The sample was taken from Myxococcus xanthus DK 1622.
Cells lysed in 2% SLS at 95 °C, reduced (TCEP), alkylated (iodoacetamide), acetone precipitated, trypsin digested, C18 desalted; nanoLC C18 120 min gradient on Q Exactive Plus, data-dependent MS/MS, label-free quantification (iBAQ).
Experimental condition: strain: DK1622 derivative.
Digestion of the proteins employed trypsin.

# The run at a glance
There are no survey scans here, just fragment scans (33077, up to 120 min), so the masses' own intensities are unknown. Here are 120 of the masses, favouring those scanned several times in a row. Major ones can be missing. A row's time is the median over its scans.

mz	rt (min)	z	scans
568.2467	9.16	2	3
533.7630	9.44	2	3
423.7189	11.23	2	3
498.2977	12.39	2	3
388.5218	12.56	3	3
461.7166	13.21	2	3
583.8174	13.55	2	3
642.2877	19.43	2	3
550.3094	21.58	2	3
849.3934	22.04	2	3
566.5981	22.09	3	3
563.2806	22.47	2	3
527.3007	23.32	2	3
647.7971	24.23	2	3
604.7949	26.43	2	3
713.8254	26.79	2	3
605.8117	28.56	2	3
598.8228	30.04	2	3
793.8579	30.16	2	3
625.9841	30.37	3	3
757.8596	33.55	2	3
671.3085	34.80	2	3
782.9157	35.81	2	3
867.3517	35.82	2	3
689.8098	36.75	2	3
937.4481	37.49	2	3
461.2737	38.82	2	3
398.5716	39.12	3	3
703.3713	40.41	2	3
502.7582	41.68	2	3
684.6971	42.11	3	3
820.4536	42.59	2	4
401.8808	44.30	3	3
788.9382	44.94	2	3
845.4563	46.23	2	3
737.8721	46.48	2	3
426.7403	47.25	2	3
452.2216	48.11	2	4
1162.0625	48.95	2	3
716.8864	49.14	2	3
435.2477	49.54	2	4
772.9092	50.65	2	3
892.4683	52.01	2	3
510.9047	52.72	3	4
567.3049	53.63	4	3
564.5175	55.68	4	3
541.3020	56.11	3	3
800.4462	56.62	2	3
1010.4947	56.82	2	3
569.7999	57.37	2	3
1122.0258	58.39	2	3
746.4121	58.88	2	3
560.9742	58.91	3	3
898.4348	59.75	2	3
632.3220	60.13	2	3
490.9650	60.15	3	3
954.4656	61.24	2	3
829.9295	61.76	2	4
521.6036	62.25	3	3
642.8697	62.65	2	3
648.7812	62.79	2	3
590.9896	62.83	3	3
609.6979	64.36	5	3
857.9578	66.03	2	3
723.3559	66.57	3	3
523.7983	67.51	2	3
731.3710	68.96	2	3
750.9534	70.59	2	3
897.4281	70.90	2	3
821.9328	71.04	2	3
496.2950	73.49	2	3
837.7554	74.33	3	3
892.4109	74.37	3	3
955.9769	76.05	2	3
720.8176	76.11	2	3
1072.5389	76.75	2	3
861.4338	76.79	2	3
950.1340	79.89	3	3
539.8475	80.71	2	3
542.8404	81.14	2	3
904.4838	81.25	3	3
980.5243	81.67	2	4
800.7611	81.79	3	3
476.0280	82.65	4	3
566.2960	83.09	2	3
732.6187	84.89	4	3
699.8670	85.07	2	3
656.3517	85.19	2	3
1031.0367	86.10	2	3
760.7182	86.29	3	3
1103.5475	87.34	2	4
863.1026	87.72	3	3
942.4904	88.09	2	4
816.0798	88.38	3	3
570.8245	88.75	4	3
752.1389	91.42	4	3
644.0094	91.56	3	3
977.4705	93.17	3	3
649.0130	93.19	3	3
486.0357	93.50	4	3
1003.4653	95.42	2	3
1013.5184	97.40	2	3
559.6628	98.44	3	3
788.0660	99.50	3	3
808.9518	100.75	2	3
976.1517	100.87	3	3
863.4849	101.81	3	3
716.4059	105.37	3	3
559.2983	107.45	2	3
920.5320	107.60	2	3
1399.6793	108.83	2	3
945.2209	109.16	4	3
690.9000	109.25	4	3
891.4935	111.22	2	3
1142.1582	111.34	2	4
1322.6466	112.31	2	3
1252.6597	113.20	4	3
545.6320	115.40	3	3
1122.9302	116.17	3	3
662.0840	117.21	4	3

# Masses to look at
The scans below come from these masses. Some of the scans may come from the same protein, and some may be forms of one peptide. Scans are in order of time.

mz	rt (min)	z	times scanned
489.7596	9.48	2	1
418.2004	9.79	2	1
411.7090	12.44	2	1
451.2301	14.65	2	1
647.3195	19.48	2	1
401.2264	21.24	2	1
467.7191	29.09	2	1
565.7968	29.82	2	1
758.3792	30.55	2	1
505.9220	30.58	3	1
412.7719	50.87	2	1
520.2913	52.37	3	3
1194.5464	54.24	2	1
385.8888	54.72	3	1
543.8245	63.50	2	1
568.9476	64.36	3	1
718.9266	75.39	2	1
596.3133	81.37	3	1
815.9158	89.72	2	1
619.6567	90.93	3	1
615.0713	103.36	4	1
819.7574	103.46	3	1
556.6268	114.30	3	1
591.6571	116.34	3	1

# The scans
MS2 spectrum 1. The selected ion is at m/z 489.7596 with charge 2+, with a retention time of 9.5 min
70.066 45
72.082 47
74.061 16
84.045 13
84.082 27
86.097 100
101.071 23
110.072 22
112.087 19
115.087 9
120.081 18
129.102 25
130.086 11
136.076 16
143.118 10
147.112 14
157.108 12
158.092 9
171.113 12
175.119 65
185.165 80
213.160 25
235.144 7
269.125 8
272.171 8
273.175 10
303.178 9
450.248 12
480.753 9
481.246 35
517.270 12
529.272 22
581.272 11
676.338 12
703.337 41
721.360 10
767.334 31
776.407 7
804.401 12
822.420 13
Proposed peptide: RTAAEFQR
Confidence in the match: 0.99
Peak annotations:
74.061  immonium T
84.045  immonium E-H2O
101.071  immonium Q
112.087  immonium R-NH3
120.081  immonium F
157.108  y1-H2O
158.092  y1-NH3
175.119  y1
303.178  y2
450.248  y3
480.753  precursor-H2O++
481.246  precursor-NH3++
529.272  b5
676.338  b6
721.360  y6
776.407  a7
804.401  b7
822.420  y7

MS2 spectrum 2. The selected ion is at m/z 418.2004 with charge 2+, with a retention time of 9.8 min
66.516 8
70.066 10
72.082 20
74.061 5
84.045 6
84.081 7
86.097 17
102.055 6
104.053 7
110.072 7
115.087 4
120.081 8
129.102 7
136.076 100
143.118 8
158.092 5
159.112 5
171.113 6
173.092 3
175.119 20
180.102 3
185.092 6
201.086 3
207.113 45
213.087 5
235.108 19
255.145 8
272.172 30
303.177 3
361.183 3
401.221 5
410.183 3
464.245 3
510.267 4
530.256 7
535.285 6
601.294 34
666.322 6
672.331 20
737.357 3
Proposed peptide: YAAEEPR
Confidence in the match: 0.99
Peak annotations:
70.066  immonium P
84.045  immonium E-H2O
102.055  immonium E
136.076  immonium Y
158.092  y1-NH3
173.092  internal-AE-CO
175.119  y1
201.086  internal-AE
207.113  a2
235.108  b2
255.145  y2-NH3
272.172  y2
530.256  y4
601.294  y5
672.331  y6

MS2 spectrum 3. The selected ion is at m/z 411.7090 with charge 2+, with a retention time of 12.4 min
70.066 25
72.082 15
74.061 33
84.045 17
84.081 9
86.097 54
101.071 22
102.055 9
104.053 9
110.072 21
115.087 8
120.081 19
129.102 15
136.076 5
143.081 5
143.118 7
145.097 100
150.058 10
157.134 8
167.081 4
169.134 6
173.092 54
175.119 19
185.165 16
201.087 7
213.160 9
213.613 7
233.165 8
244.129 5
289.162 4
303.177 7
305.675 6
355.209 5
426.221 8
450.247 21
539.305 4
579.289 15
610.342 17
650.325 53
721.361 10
Compared with scan 1, this peptide measures about 156.10 Da lighter. Recurring here: that scan's y1, y2, y3 and y6.
Proposed peptide: TAAEFQR
Confidence in the match: 0.99
Peak annotations:
74.061  a1
84.045  immonium E-H2O
101.071  immonium Q
102.055  immonium E
115.087  internal-AA-CO
120.081  immonium F
143.081  internal-AA
145.097  a2
173.092  b2
175.119  y1
201.087  internal-AE
244.129  b3
303.177  y2
450.247  y3
579.289  y4
650.325  y5
721.361  y6
Another precursor seems to contribute: IVALHGGR [z=2] - b2 213.160, y3 289.162, y4 426.221, y5 539.305, y6 610.342

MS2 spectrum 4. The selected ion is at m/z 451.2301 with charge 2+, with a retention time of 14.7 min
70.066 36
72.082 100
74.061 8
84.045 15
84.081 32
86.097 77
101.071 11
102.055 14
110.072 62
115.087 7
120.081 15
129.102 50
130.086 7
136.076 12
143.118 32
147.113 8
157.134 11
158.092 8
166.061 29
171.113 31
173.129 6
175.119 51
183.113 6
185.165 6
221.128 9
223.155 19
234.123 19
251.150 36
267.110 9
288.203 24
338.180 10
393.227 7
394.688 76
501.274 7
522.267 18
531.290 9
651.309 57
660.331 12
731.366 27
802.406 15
Proposed peptide: LHEEFAR
Confidence in the match: 0.99
Peak annotations:
84.045  immonium E-H2O
86.097  immonium L/I
102.055  immonium E
110.072  immonium H
120.081  immonium F
158.092  y1-NH3
175.119  y1
223.155  a2
251.150  b2
267.110  internal-HE
393.227  y3
394.688  y6++
522.267  y4
651.309  y5

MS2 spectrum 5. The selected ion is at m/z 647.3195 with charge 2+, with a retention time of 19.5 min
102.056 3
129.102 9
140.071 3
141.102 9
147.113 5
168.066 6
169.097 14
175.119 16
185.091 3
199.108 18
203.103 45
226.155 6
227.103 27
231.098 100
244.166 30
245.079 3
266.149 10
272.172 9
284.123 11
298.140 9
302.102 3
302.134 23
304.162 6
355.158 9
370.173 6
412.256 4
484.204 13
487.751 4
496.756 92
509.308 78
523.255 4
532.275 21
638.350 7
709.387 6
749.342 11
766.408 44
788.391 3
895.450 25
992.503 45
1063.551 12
Proposed peptide: TEAPEGAEPPAPK
Confidence in the match: 0.99
Peak annotations:
102.056  immonium E
129.102  y1-H2O
141.102  internal-AP-CO
147.113  y1
169.097  internal-AP
199.108  internal-PE-CO
203.103  a2
226.155  y2-H2O
227.103  internal-PE
231.098  b2
244.166  y2
266.149  internal-PPA
284.123  b3-H2O
298.140  internal-EAP
302.134  b3
355.158  internal-APEG
412.256  y4
484.204  internal-PEGAE
487.751  y10-H2O++
496.756  y10++
509.308  y5
532.275  y11++
638.350  y6
709.387  y7
766.408  y8
895.450  y9
992.503  y10
1063.551  y11

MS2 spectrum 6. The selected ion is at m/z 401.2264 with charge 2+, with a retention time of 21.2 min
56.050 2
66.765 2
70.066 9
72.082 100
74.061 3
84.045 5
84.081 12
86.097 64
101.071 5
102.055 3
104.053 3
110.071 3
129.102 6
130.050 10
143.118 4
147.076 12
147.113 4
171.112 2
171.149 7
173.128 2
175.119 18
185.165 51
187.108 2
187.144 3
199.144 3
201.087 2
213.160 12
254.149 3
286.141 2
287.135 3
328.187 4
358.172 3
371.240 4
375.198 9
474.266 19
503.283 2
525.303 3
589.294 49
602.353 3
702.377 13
Proposed peptide: VLDVAER
Confidence in the match: 0.99
Peak annotations:
72.082  immonium V
84.045  immonium E-H2O
86.097  immonium L/I
102.055  immonium E
143.118  internal-VA-CO
171.112  internal-VA
175.119  y1
185.165  a2
201.087  internal-AE
213.160  b2
286.141  y5-H2O++
287.135  y2-NH3
328.187  b3
358.172  y3-NH3
375.198  y3
474.266  y4
589.294  y5
702.377  y6

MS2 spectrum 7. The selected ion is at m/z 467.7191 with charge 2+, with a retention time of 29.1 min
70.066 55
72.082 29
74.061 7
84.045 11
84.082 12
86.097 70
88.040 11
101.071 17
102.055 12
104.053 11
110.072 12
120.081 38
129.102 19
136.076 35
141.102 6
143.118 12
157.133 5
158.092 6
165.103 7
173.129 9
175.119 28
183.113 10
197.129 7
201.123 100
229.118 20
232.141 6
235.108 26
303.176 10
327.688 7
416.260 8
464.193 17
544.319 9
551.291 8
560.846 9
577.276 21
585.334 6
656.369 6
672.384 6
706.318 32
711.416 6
Proposed peptide: DLEIC[+57.0215]ER
Confidence in the match: 0.99
Peak annotations:
84.045  immonium E-H2O
86.097  immonium L/I
88.040  a1
102.055  immonium E
158.092  y1-NH3
175.119  y1
201.123  a2
229.118  b2
464.193  y3
577.276  y4
706.318  y5

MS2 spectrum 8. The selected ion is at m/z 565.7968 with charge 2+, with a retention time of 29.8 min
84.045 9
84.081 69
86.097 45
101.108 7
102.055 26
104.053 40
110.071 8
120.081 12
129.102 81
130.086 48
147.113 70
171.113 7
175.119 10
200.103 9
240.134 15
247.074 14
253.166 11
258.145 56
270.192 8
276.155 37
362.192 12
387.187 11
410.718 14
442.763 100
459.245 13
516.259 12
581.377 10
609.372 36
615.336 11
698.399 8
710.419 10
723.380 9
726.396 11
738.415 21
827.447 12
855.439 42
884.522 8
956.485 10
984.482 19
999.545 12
Proposed peptide: MDIRPIEEK
Confidence in the match: 0.99
Peak annotations:
84.045  immonium E-H2O
84.081  immonium K-NH3
86.097  immonium L/I
101.108  immonium K
102.055  immonium E
104.053  immonium M
129.102  y1-H2O
130.086  y1-NH3
147.113  y1
247.074  b2
258.145  y2-H2O
270.192  internal-IR
276.155  y2
387.187  y3-H2O
442.763  y7++
516.259  b4
615.336  y5
698.399  a6
726.396  b6
827.447  a7
855.439  b7
884.522  y7
956.485  a8
984.482  b8
999.545  y8

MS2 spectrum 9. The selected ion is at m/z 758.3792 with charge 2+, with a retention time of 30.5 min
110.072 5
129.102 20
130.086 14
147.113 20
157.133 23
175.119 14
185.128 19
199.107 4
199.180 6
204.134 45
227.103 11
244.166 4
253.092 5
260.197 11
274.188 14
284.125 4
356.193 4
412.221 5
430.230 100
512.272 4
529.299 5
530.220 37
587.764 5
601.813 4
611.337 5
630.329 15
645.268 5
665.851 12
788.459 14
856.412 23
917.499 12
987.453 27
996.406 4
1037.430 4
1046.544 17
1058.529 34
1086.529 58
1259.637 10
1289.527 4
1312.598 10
Proposed peptide: REEDGAVVMVPEGK
Confidence in the match: 0.90
Peak annotations:
129.102  y1-H2O
130.086  y1-NH3
147.113  y1
199.107  internal-PE-CO
204.134  y2
227.103  internal-PE
284.125  internal-PEG
412.221  y4-H2O
430.230  y4
512.272  y5-NH3
529.299  y5
530.220  b4
856.412  b8
987.453  b9
1058.529  a10
1086.529  b10

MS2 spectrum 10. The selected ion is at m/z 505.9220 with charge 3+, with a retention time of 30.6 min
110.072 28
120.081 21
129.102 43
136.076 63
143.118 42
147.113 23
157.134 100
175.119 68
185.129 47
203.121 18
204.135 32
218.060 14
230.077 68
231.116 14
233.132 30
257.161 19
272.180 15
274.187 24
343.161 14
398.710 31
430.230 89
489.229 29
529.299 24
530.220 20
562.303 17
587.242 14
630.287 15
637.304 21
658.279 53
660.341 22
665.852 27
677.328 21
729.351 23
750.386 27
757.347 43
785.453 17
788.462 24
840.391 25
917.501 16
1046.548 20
The same neutral mass as scan 9, in a different charge state and at about the same time. The peaks in common include that scan's b4, y1, y2, y4 and y5.
Proposed peptide: REEDGAVVMVPEGK
Confidence in the match: 0.99
Peak annotations:
129.102  y1-H2O
147.113  y1
204.135  y2
343.161  internal-DGAV
430.230  y4
529.299  y5
530.220  b4
587.242  b5
630.287  a6
658.279  b6
660.341  y6
729.351  a7
757.347  b7

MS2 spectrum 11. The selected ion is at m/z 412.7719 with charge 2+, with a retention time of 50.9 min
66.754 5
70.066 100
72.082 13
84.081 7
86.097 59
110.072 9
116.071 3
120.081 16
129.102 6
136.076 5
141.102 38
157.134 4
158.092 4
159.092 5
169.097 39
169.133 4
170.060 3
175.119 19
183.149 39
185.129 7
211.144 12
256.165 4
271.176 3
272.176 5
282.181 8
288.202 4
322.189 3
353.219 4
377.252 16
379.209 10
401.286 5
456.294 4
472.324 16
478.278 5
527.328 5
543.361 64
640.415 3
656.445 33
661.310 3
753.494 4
Proposed peptide: APIAALIR
Confidence in the match: 0.99
Peak annotations:
70.066  immonium P
86.097  immonium L/I
141.102  a2
157.134  internal-IA-CO
158.092  y1-NH3
169.097  b2
175.119  y1
183.149  internal-PI-CO
185.129  internal-IA
211.144  internal-PI
256.165  internal-IAA
271.176  y2-NH3
282.181  b3
288.202  y2
353.219  b4
377.252  y7++
401.286  y3
472.324  y4
543.361  y5
656.445  y6
753.494  y7

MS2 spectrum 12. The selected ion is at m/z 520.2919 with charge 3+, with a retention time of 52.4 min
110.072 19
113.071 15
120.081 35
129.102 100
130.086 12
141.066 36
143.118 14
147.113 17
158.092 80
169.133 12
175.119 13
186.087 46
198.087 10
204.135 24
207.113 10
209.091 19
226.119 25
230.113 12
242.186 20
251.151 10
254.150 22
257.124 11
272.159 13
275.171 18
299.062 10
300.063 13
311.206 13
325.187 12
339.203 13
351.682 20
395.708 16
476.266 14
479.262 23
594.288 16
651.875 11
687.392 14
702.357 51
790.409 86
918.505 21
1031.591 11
Proposed peptide: NAAGTILKPVDGFAGK
Confidence in the match: 0.99
Peak annotations:
120.081  immonium F
129.102  y1-H2O
130.086  y1-NH3
147.113  y1
158.092  a2
186.087  b2
204.135  y2
230.113  internal-AGT
242.186  internal-LK
254.150  internal-GTI-H2O
257.124  b3
272.159  internal-GTI
275.171  y3
395.708  y8++
479.262  y5
594.288  y6
651.875  y13++
687.392  y14++
790.409  y8
918.505  y9
1031.591  y10

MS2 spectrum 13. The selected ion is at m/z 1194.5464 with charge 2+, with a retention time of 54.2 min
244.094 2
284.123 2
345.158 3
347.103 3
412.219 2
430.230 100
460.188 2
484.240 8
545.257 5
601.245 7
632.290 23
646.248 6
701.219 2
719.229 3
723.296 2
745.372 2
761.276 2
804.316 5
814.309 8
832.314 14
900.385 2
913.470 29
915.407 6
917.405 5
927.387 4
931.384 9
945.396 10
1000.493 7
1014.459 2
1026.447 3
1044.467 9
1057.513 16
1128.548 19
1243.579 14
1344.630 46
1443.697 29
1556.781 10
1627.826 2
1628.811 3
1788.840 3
Proposed peptide: IGEGEDC[+57.0215]ALVTDAGSPAISDPGEK
Confidence in the match: 0.99
Peak annotations:
244.094  internal-GEG
284.123  internal-PGE
345.158  internal-C[+57.0215]AL
347.103  internal-DC[+57.0215]A
412.219  y4-H2O
430.230  y4
460.188  internal-DC[+57.0215]AL
484.240  internal-PAISD
545.257  y5
601.245  b6
632.290  y6
745.372  y7
761.276  b7
804.316  a8
814.309  b8-H2O
832.314  b8
913.470  y9
917.405  a9
927.387  b9-H2O
945.396  b9
1000.493  y10
1026.447  b10-H2O
1044.467  b10
1057.513  y11
1128.548  y12
1243.579  y13
1344.630  y14
1443.697  y15
1556.781  y16
1627.826  y17

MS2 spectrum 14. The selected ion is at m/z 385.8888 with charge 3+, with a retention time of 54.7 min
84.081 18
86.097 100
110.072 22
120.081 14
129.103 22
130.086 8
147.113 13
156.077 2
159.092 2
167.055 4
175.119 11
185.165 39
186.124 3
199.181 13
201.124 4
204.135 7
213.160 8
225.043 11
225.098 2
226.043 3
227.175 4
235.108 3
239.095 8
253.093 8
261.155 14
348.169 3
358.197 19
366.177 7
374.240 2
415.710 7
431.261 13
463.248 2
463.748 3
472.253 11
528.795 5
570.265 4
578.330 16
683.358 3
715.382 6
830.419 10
Proposed peptide: VLLDHFGIGGK
Confidence in the match: 0.99
Peak annotations:
84.081  immonium K-NH3
86.097  immonium L/I
110.072  immonium H
120.081  immonium F
129.103  y1-H2O
130.086  y1-NH3
147.113  y1
185.165  a2
186.124  y2-H2O
199.181  internal-LL-CO
204.135  y2
213.160  b2
225.098  internal-DH-CO
227.175  internal-LL
253.093  internal-DH
261.155  y3
358.197  y7++
366.177  internal-LDH
374.240  y4
415.710  y8++
431.261  y5
463.248  y9-H2O++
472.253  y9++
528.795  y10++
578.330  b5
715.382  y7
830.419  y8

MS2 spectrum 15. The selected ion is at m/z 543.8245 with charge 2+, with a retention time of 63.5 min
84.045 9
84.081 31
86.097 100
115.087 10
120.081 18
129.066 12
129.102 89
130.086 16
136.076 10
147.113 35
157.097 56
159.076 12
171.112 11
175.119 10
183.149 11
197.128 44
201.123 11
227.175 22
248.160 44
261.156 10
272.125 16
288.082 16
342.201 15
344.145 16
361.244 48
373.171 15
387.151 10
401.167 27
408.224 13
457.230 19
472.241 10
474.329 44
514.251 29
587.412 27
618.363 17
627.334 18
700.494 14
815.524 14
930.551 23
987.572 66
Proposed peptide: VGDDLIILTK
Confidence in the match: 0.99
Peak annotations:
84.081  immonium K-NH3
86.097  immonium L/I
129.102  a2
130.086  y1-NH3
147.113  y1
157.097  b2
227.175  internal-LI
248.160  y2
272.125  b3
288.082  internal-GDD
342.201  internal-DLI
344.145  internal-DDL
361.244  y3
387.151  b4
401.167  internal-GDDL
457.230  internal-DDLI
474.329  y4
587.412  y5
700.494  y6
815.524  y7
930.551  y8
987.572  y9

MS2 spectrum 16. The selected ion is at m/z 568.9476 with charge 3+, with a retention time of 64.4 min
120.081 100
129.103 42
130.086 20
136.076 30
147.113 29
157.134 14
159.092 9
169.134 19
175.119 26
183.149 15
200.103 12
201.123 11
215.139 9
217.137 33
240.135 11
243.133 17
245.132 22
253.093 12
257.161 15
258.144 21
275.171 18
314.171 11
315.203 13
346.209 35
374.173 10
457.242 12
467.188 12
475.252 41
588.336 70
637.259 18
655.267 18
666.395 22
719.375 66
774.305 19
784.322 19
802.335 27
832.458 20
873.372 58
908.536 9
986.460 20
Proposed peptide: VDHDSTFALMLEAQK
Confidence in the match: 0.99
Peak annotations:
120.081  immonium F
129.103  y1-H2O
130.086  y1-NH3
147.113  y1
200.103  internal-AQ
215.139  internal-LE-CO
217.137  internal-LM-CO
243.133  internal-LE
245.132  internal-LM
253.093  internal-DH
257.161  y2-H2O
258.144  y2-NH3
275.171  y2
314.171  internal-LEA
346.209  y3
374.173  internal-MLE
457.242  y4-H2O
467.188  b4
475.252  y4
588.336  y5
637.259  b6-H2O
655.267  b6
719.375  y6
784.322  b7-H2O
802.335  b7
832.458  y7
873.372  b8
986.460  b9

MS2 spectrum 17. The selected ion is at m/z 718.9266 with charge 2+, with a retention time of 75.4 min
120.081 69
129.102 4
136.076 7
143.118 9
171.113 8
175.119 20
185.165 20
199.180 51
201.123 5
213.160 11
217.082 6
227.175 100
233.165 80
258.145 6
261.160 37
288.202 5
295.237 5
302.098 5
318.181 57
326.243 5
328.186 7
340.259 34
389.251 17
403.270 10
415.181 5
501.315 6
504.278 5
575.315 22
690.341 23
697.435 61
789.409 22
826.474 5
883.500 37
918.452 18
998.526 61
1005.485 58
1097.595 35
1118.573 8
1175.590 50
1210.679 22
Proposed peptide: ILLVDGEPVGGVLR
Confidence in the match: 0.99
Peak annotations:
175.119  y1
185.165  internal-LV-CO
199.180  a2
213.160  internal-LV
227.175  b2
288.202  y2
302.098  internal-DGE
326.243  internal-LLV
328.186  internal-LVD
340.259  b3
501.315  y5
697.435  y7
826.474  y8
883.500  y9
998.526  y10
1097.595  y11
1210.679  y12

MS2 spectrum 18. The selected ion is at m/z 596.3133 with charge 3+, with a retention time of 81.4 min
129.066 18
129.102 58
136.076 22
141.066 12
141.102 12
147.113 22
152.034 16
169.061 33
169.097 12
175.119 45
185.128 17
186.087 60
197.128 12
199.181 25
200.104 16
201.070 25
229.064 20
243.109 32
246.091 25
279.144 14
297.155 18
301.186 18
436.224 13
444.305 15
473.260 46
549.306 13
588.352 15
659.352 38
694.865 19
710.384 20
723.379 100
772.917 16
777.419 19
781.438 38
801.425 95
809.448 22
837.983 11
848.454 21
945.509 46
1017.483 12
Proposed peptide: GQGVGAALVSAMEGDLRR
Confidence in the match: 0.90
Peak annotations:
129.066  internal-GA
169.061  b2-NH3
175.119  y1
185.128  internal-AL
186.087  b2
200.104  internal-GAA
243.109  b3
444.305  y3
659.352  y12++
694.865  y13++
723.379  y14++
772.917  y15++
801.425  y16++
1017.483  y9-NH3

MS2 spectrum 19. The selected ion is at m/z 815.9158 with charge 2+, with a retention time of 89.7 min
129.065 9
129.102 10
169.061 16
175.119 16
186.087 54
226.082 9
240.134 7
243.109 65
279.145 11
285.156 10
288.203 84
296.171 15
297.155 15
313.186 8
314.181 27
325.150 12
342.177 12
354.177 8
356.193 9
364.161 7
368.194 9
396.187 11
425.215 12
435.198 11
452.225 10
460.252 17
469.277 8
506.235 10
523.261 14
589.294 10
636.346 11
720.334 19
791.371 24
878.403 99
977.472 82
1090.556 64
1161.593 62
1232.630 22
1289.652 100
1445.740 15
Against scan 18, the neutral mass is about 156.10 Da lighter. Shared peaks include scan 18's b2, b3 and y1. Shifted by that mass: that scan's y3 to 288.203 (y2 here).
Proposed peptide: GQGVGAALVSAMEGDLR
Confidence in the match: 0.99
Peak annotations:
129.065  internal-GA
169.061  b2-NH3
175.119  y1
186.087  b2
226.082  b3-NH3
243.109  b3
285.156  internal-QGV
288.203  y2
313.186  internal-GAAL
314.181  a4
325.150  b4-NH3
342.177  b4
452.225  b6-H2O
460.252  y4
523.261  b7-H2O
589.294  y5
636.346  b8-H2O
720.334  y6
791.371  y7
878.403  y8
977.472  y9
1090.556  y10
1161.593  y11
1232.630  y12
1289.652  y13
1445.740  y15

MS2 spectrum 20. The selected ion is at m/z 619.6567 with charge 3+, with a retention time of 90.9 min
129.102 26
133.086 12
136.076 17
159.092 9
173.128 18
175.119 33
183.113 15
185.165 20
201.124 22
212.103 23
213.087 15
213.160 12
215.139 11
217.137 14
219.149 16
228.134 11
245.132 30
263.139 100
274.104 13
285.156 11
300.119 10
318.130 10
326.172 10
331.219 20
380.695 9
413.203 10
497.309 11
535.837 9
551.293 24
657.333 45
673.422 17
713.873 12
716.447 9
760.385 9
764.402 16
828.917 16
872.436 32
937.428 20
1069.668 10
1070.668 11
Proposed peptide: LSETLPDLLDAWGDRR
Confidence in the match: 0.99
Peak annotations:
159.092  immonium W
173.128  a2
175.119  y1
183.113  b2-H2O
201.124  b2
300.119  internal-SET-H2O
318.130  internal-SET
326.172  internal-LPD
331.219  y2
380.695  y6++
413.203  b4-H2O
551.293  y9++
657.333  y11++
713.873  y12++
760.385  y6
764.402  y13++
828.917  y14++
872.436  y15++

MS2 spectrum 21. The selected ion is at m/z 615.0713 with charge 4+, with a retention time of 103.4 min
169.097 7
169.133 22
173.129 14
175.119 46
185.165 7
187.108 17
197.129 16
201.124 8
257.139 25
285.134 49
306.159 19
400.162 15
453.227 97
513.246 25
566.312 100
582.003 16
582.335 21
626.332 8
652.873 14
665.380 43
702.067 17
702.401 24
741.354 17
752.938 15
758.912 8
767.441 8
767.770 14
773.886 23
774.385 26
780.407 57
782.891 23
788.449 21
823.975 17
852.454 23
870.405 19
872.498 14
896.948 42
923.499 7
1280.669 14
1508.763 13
Proposed peptide: HFDILDEAPRPVSSLDVLFMR
Confidence in the match: 0.99
Peak annotations:
169.097  internal-AP
169.133  internal-PV-CO
173.129  internal-SL-CO
175.119  y1
187.108  internal-VS
197.129  internal-PV
201.124  internal-SL
257.139  a2
285.134  b2
306.159  y2
400.162  b3
453.227  y3
513.246  b4
566.312  y4
626.332  b5
665.380  y5
741.354  b6
758.912  y13++
773.886  b14-H2O++
774.385  b14-NH3++
780.407  y6
782.891  b14++
870.405  b7
896.948  b16++

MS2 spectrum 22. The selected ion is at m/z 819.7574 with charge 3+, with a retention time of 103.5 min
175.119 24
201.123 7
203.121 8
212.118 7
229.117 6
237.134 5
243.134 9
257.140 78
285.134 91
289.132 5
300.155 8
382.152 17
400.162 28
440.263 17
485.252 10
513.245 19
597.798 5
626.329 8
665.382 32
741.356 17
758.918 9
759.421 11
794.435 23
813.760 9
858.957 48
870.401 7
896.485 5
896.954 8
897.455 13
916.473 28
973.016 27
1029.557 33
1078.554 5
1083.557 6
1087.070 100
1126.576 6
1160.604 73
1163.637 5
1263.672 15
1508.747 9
Same neutral mass as scan 21, at another charge and at about the same time. The peaks in common include that scan's b4, b5, b6, b7, b16++, y1, y5 and y13++.
Proposed peptide: HFDILDEAPRPVSSLDVLFMR
Confidence in the match: 0.99
Peak annotations:
175.119  y1
201.123  internal-SL
229.117  internal-DI
257.140  a2
285.134  b2
289.132  y2-NH3
382.152  b3-H2O
400.162  b3
440.263  internal-RPVS
485.252  a4
513.245  b4
597.798  b10++
626.329  b5
665.382  y5
741.356  b6
758.918  y13++
759.421  y13++ 13C
794.435  y14++
813.760  precursor-H2O+++
858.957  y15++
870.401  b7
896.954  b16++
897.455  b16++ 13C
916.473  y16++
973.016  y17++
1029.557  y18++
1078.554  y19-NH3++
1087.070  y19++
1160.604  y20++
1263.672  y11

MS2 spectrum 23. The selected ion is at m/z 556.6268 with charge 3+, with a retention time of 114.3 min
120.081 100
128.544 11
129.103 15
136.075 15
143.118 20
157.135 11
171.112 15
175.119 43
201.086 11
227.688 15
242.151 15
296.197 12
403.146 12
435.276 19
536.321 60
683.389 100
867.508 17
Proposed peptide: VASAEDVEAIFTFLR
Confidence in the match: 0.90
Peak annotations:
120.081  immonium F
143.118  a2
171.112  b2
175.119  y1
201.086  internal-AE
403.146  internal-SAED
435.276  y3
536.321  y4
683.389  y5
867.508  y7

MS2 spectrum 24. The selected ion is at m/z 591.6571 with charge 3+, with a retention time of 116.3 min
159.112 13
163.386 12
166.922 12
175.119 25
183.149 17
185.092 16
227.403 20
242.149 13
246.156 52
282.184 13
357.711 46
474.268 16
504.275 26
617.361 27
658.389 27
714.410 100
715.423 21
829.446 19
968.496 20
Proposed peptide: APLTIGFLMDPLETVR
Confidence in the match: 0.90
Peak annotations:
175.119  y1
282.184  b3
357.711  y6++
504.275  y4
617.361  y5
714.410  y6
829.446  y7

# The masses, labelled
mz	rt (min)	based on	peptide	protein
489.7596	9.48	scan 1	RTAAEFQR	carD
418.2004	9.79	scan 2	YAAEEPR	rsmI
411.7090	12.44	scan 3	TAAEFQR	carD
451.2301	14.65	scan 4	LHEEFAR	rsmI
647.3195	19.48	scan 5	TEAPEGAEPPAPK	carD
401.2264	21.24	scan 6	VLDVAER	gshB
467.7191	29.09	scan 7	DLEIC[+57.0215]ER	gshB
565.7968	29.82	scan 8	MDIRPIEEK	Acetyltransferase (Q1CZT4)
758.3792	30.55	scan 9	REEDGAVVMVPEGK	carD
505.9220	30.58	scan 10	REEDGAVVMVPEGK	carD
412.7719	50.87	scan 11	APIAALIR	Acetyltransferase (Q1CZT4)
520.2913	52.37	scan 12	NAAGTILKPVDGFAGK	gshB
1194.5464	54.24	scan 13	IGEGEDC[+57.0215]ALVTDAGSPAISDPGEK	rsmI
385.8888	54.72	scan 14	VLLDHFGIGGK	rsmI
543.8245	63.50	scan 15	VGDDLIILTK	Acetyltransferase (Q1CZT4)
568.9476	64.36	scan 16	VDHDSTFALMLEAQK	gshB
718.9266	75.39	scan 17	ILLVDGEPVGGVLR	gshB
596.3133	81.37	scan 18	GQGVGAALVSAMEGDLRR	Acetyltransferase (Q1CZT4)
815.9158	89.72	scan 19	GQGVGAALVSAMEGDLR	Acetyltransferase (Q1CZT4)
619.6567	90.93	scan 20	LSETLPDLLDAWGDRR	rsmI
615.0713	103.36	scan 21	HFDILDEAPRPVSSLDVLFMR	gshB
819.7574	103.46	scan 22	HFDILDEAPRPVSSLDVLFMR	gshB
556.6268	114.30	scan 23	VASAEDVEAIFTFLR	carD
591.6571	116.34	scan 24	APLTIGFLMDPLETVR	gshB

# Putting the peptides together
- Scans 1, 3, 5, 9, 10 and 23: 5 peptides of Transcriptional regulator CarD (carD, Q1D0R2). These scans cover residues 46-59, 68-82, 175-182 and 244-256 of its 316 residues.
- Scans 2, 4, 13, 14 and 20: 5 peptides of Ribosomal RNA small subunit methyltransferase I (rsmI, Q1D6H8). These scans cover residues 42-52, 73-96, 167-182, 192-198 and 208-214 of its 276 residues.
- Scans 6, 7, 12, 16, 17, 21, 22 and 24: 7 peptides of Glutathione synthetase (gshB, Q1DGC3). These scans cover residues 2-32, 68-88, 157-172, 215-228, 254-260 and 308-314 of its 322 residues.
- Scans 8, 11, 15, 18 and 19: 5 peptides of Acetyltransferase (MXAN_5952, Q1CZT4). These scans cover residues 1-9, 12-19, 87-104 and 144-153 of its 155 residues.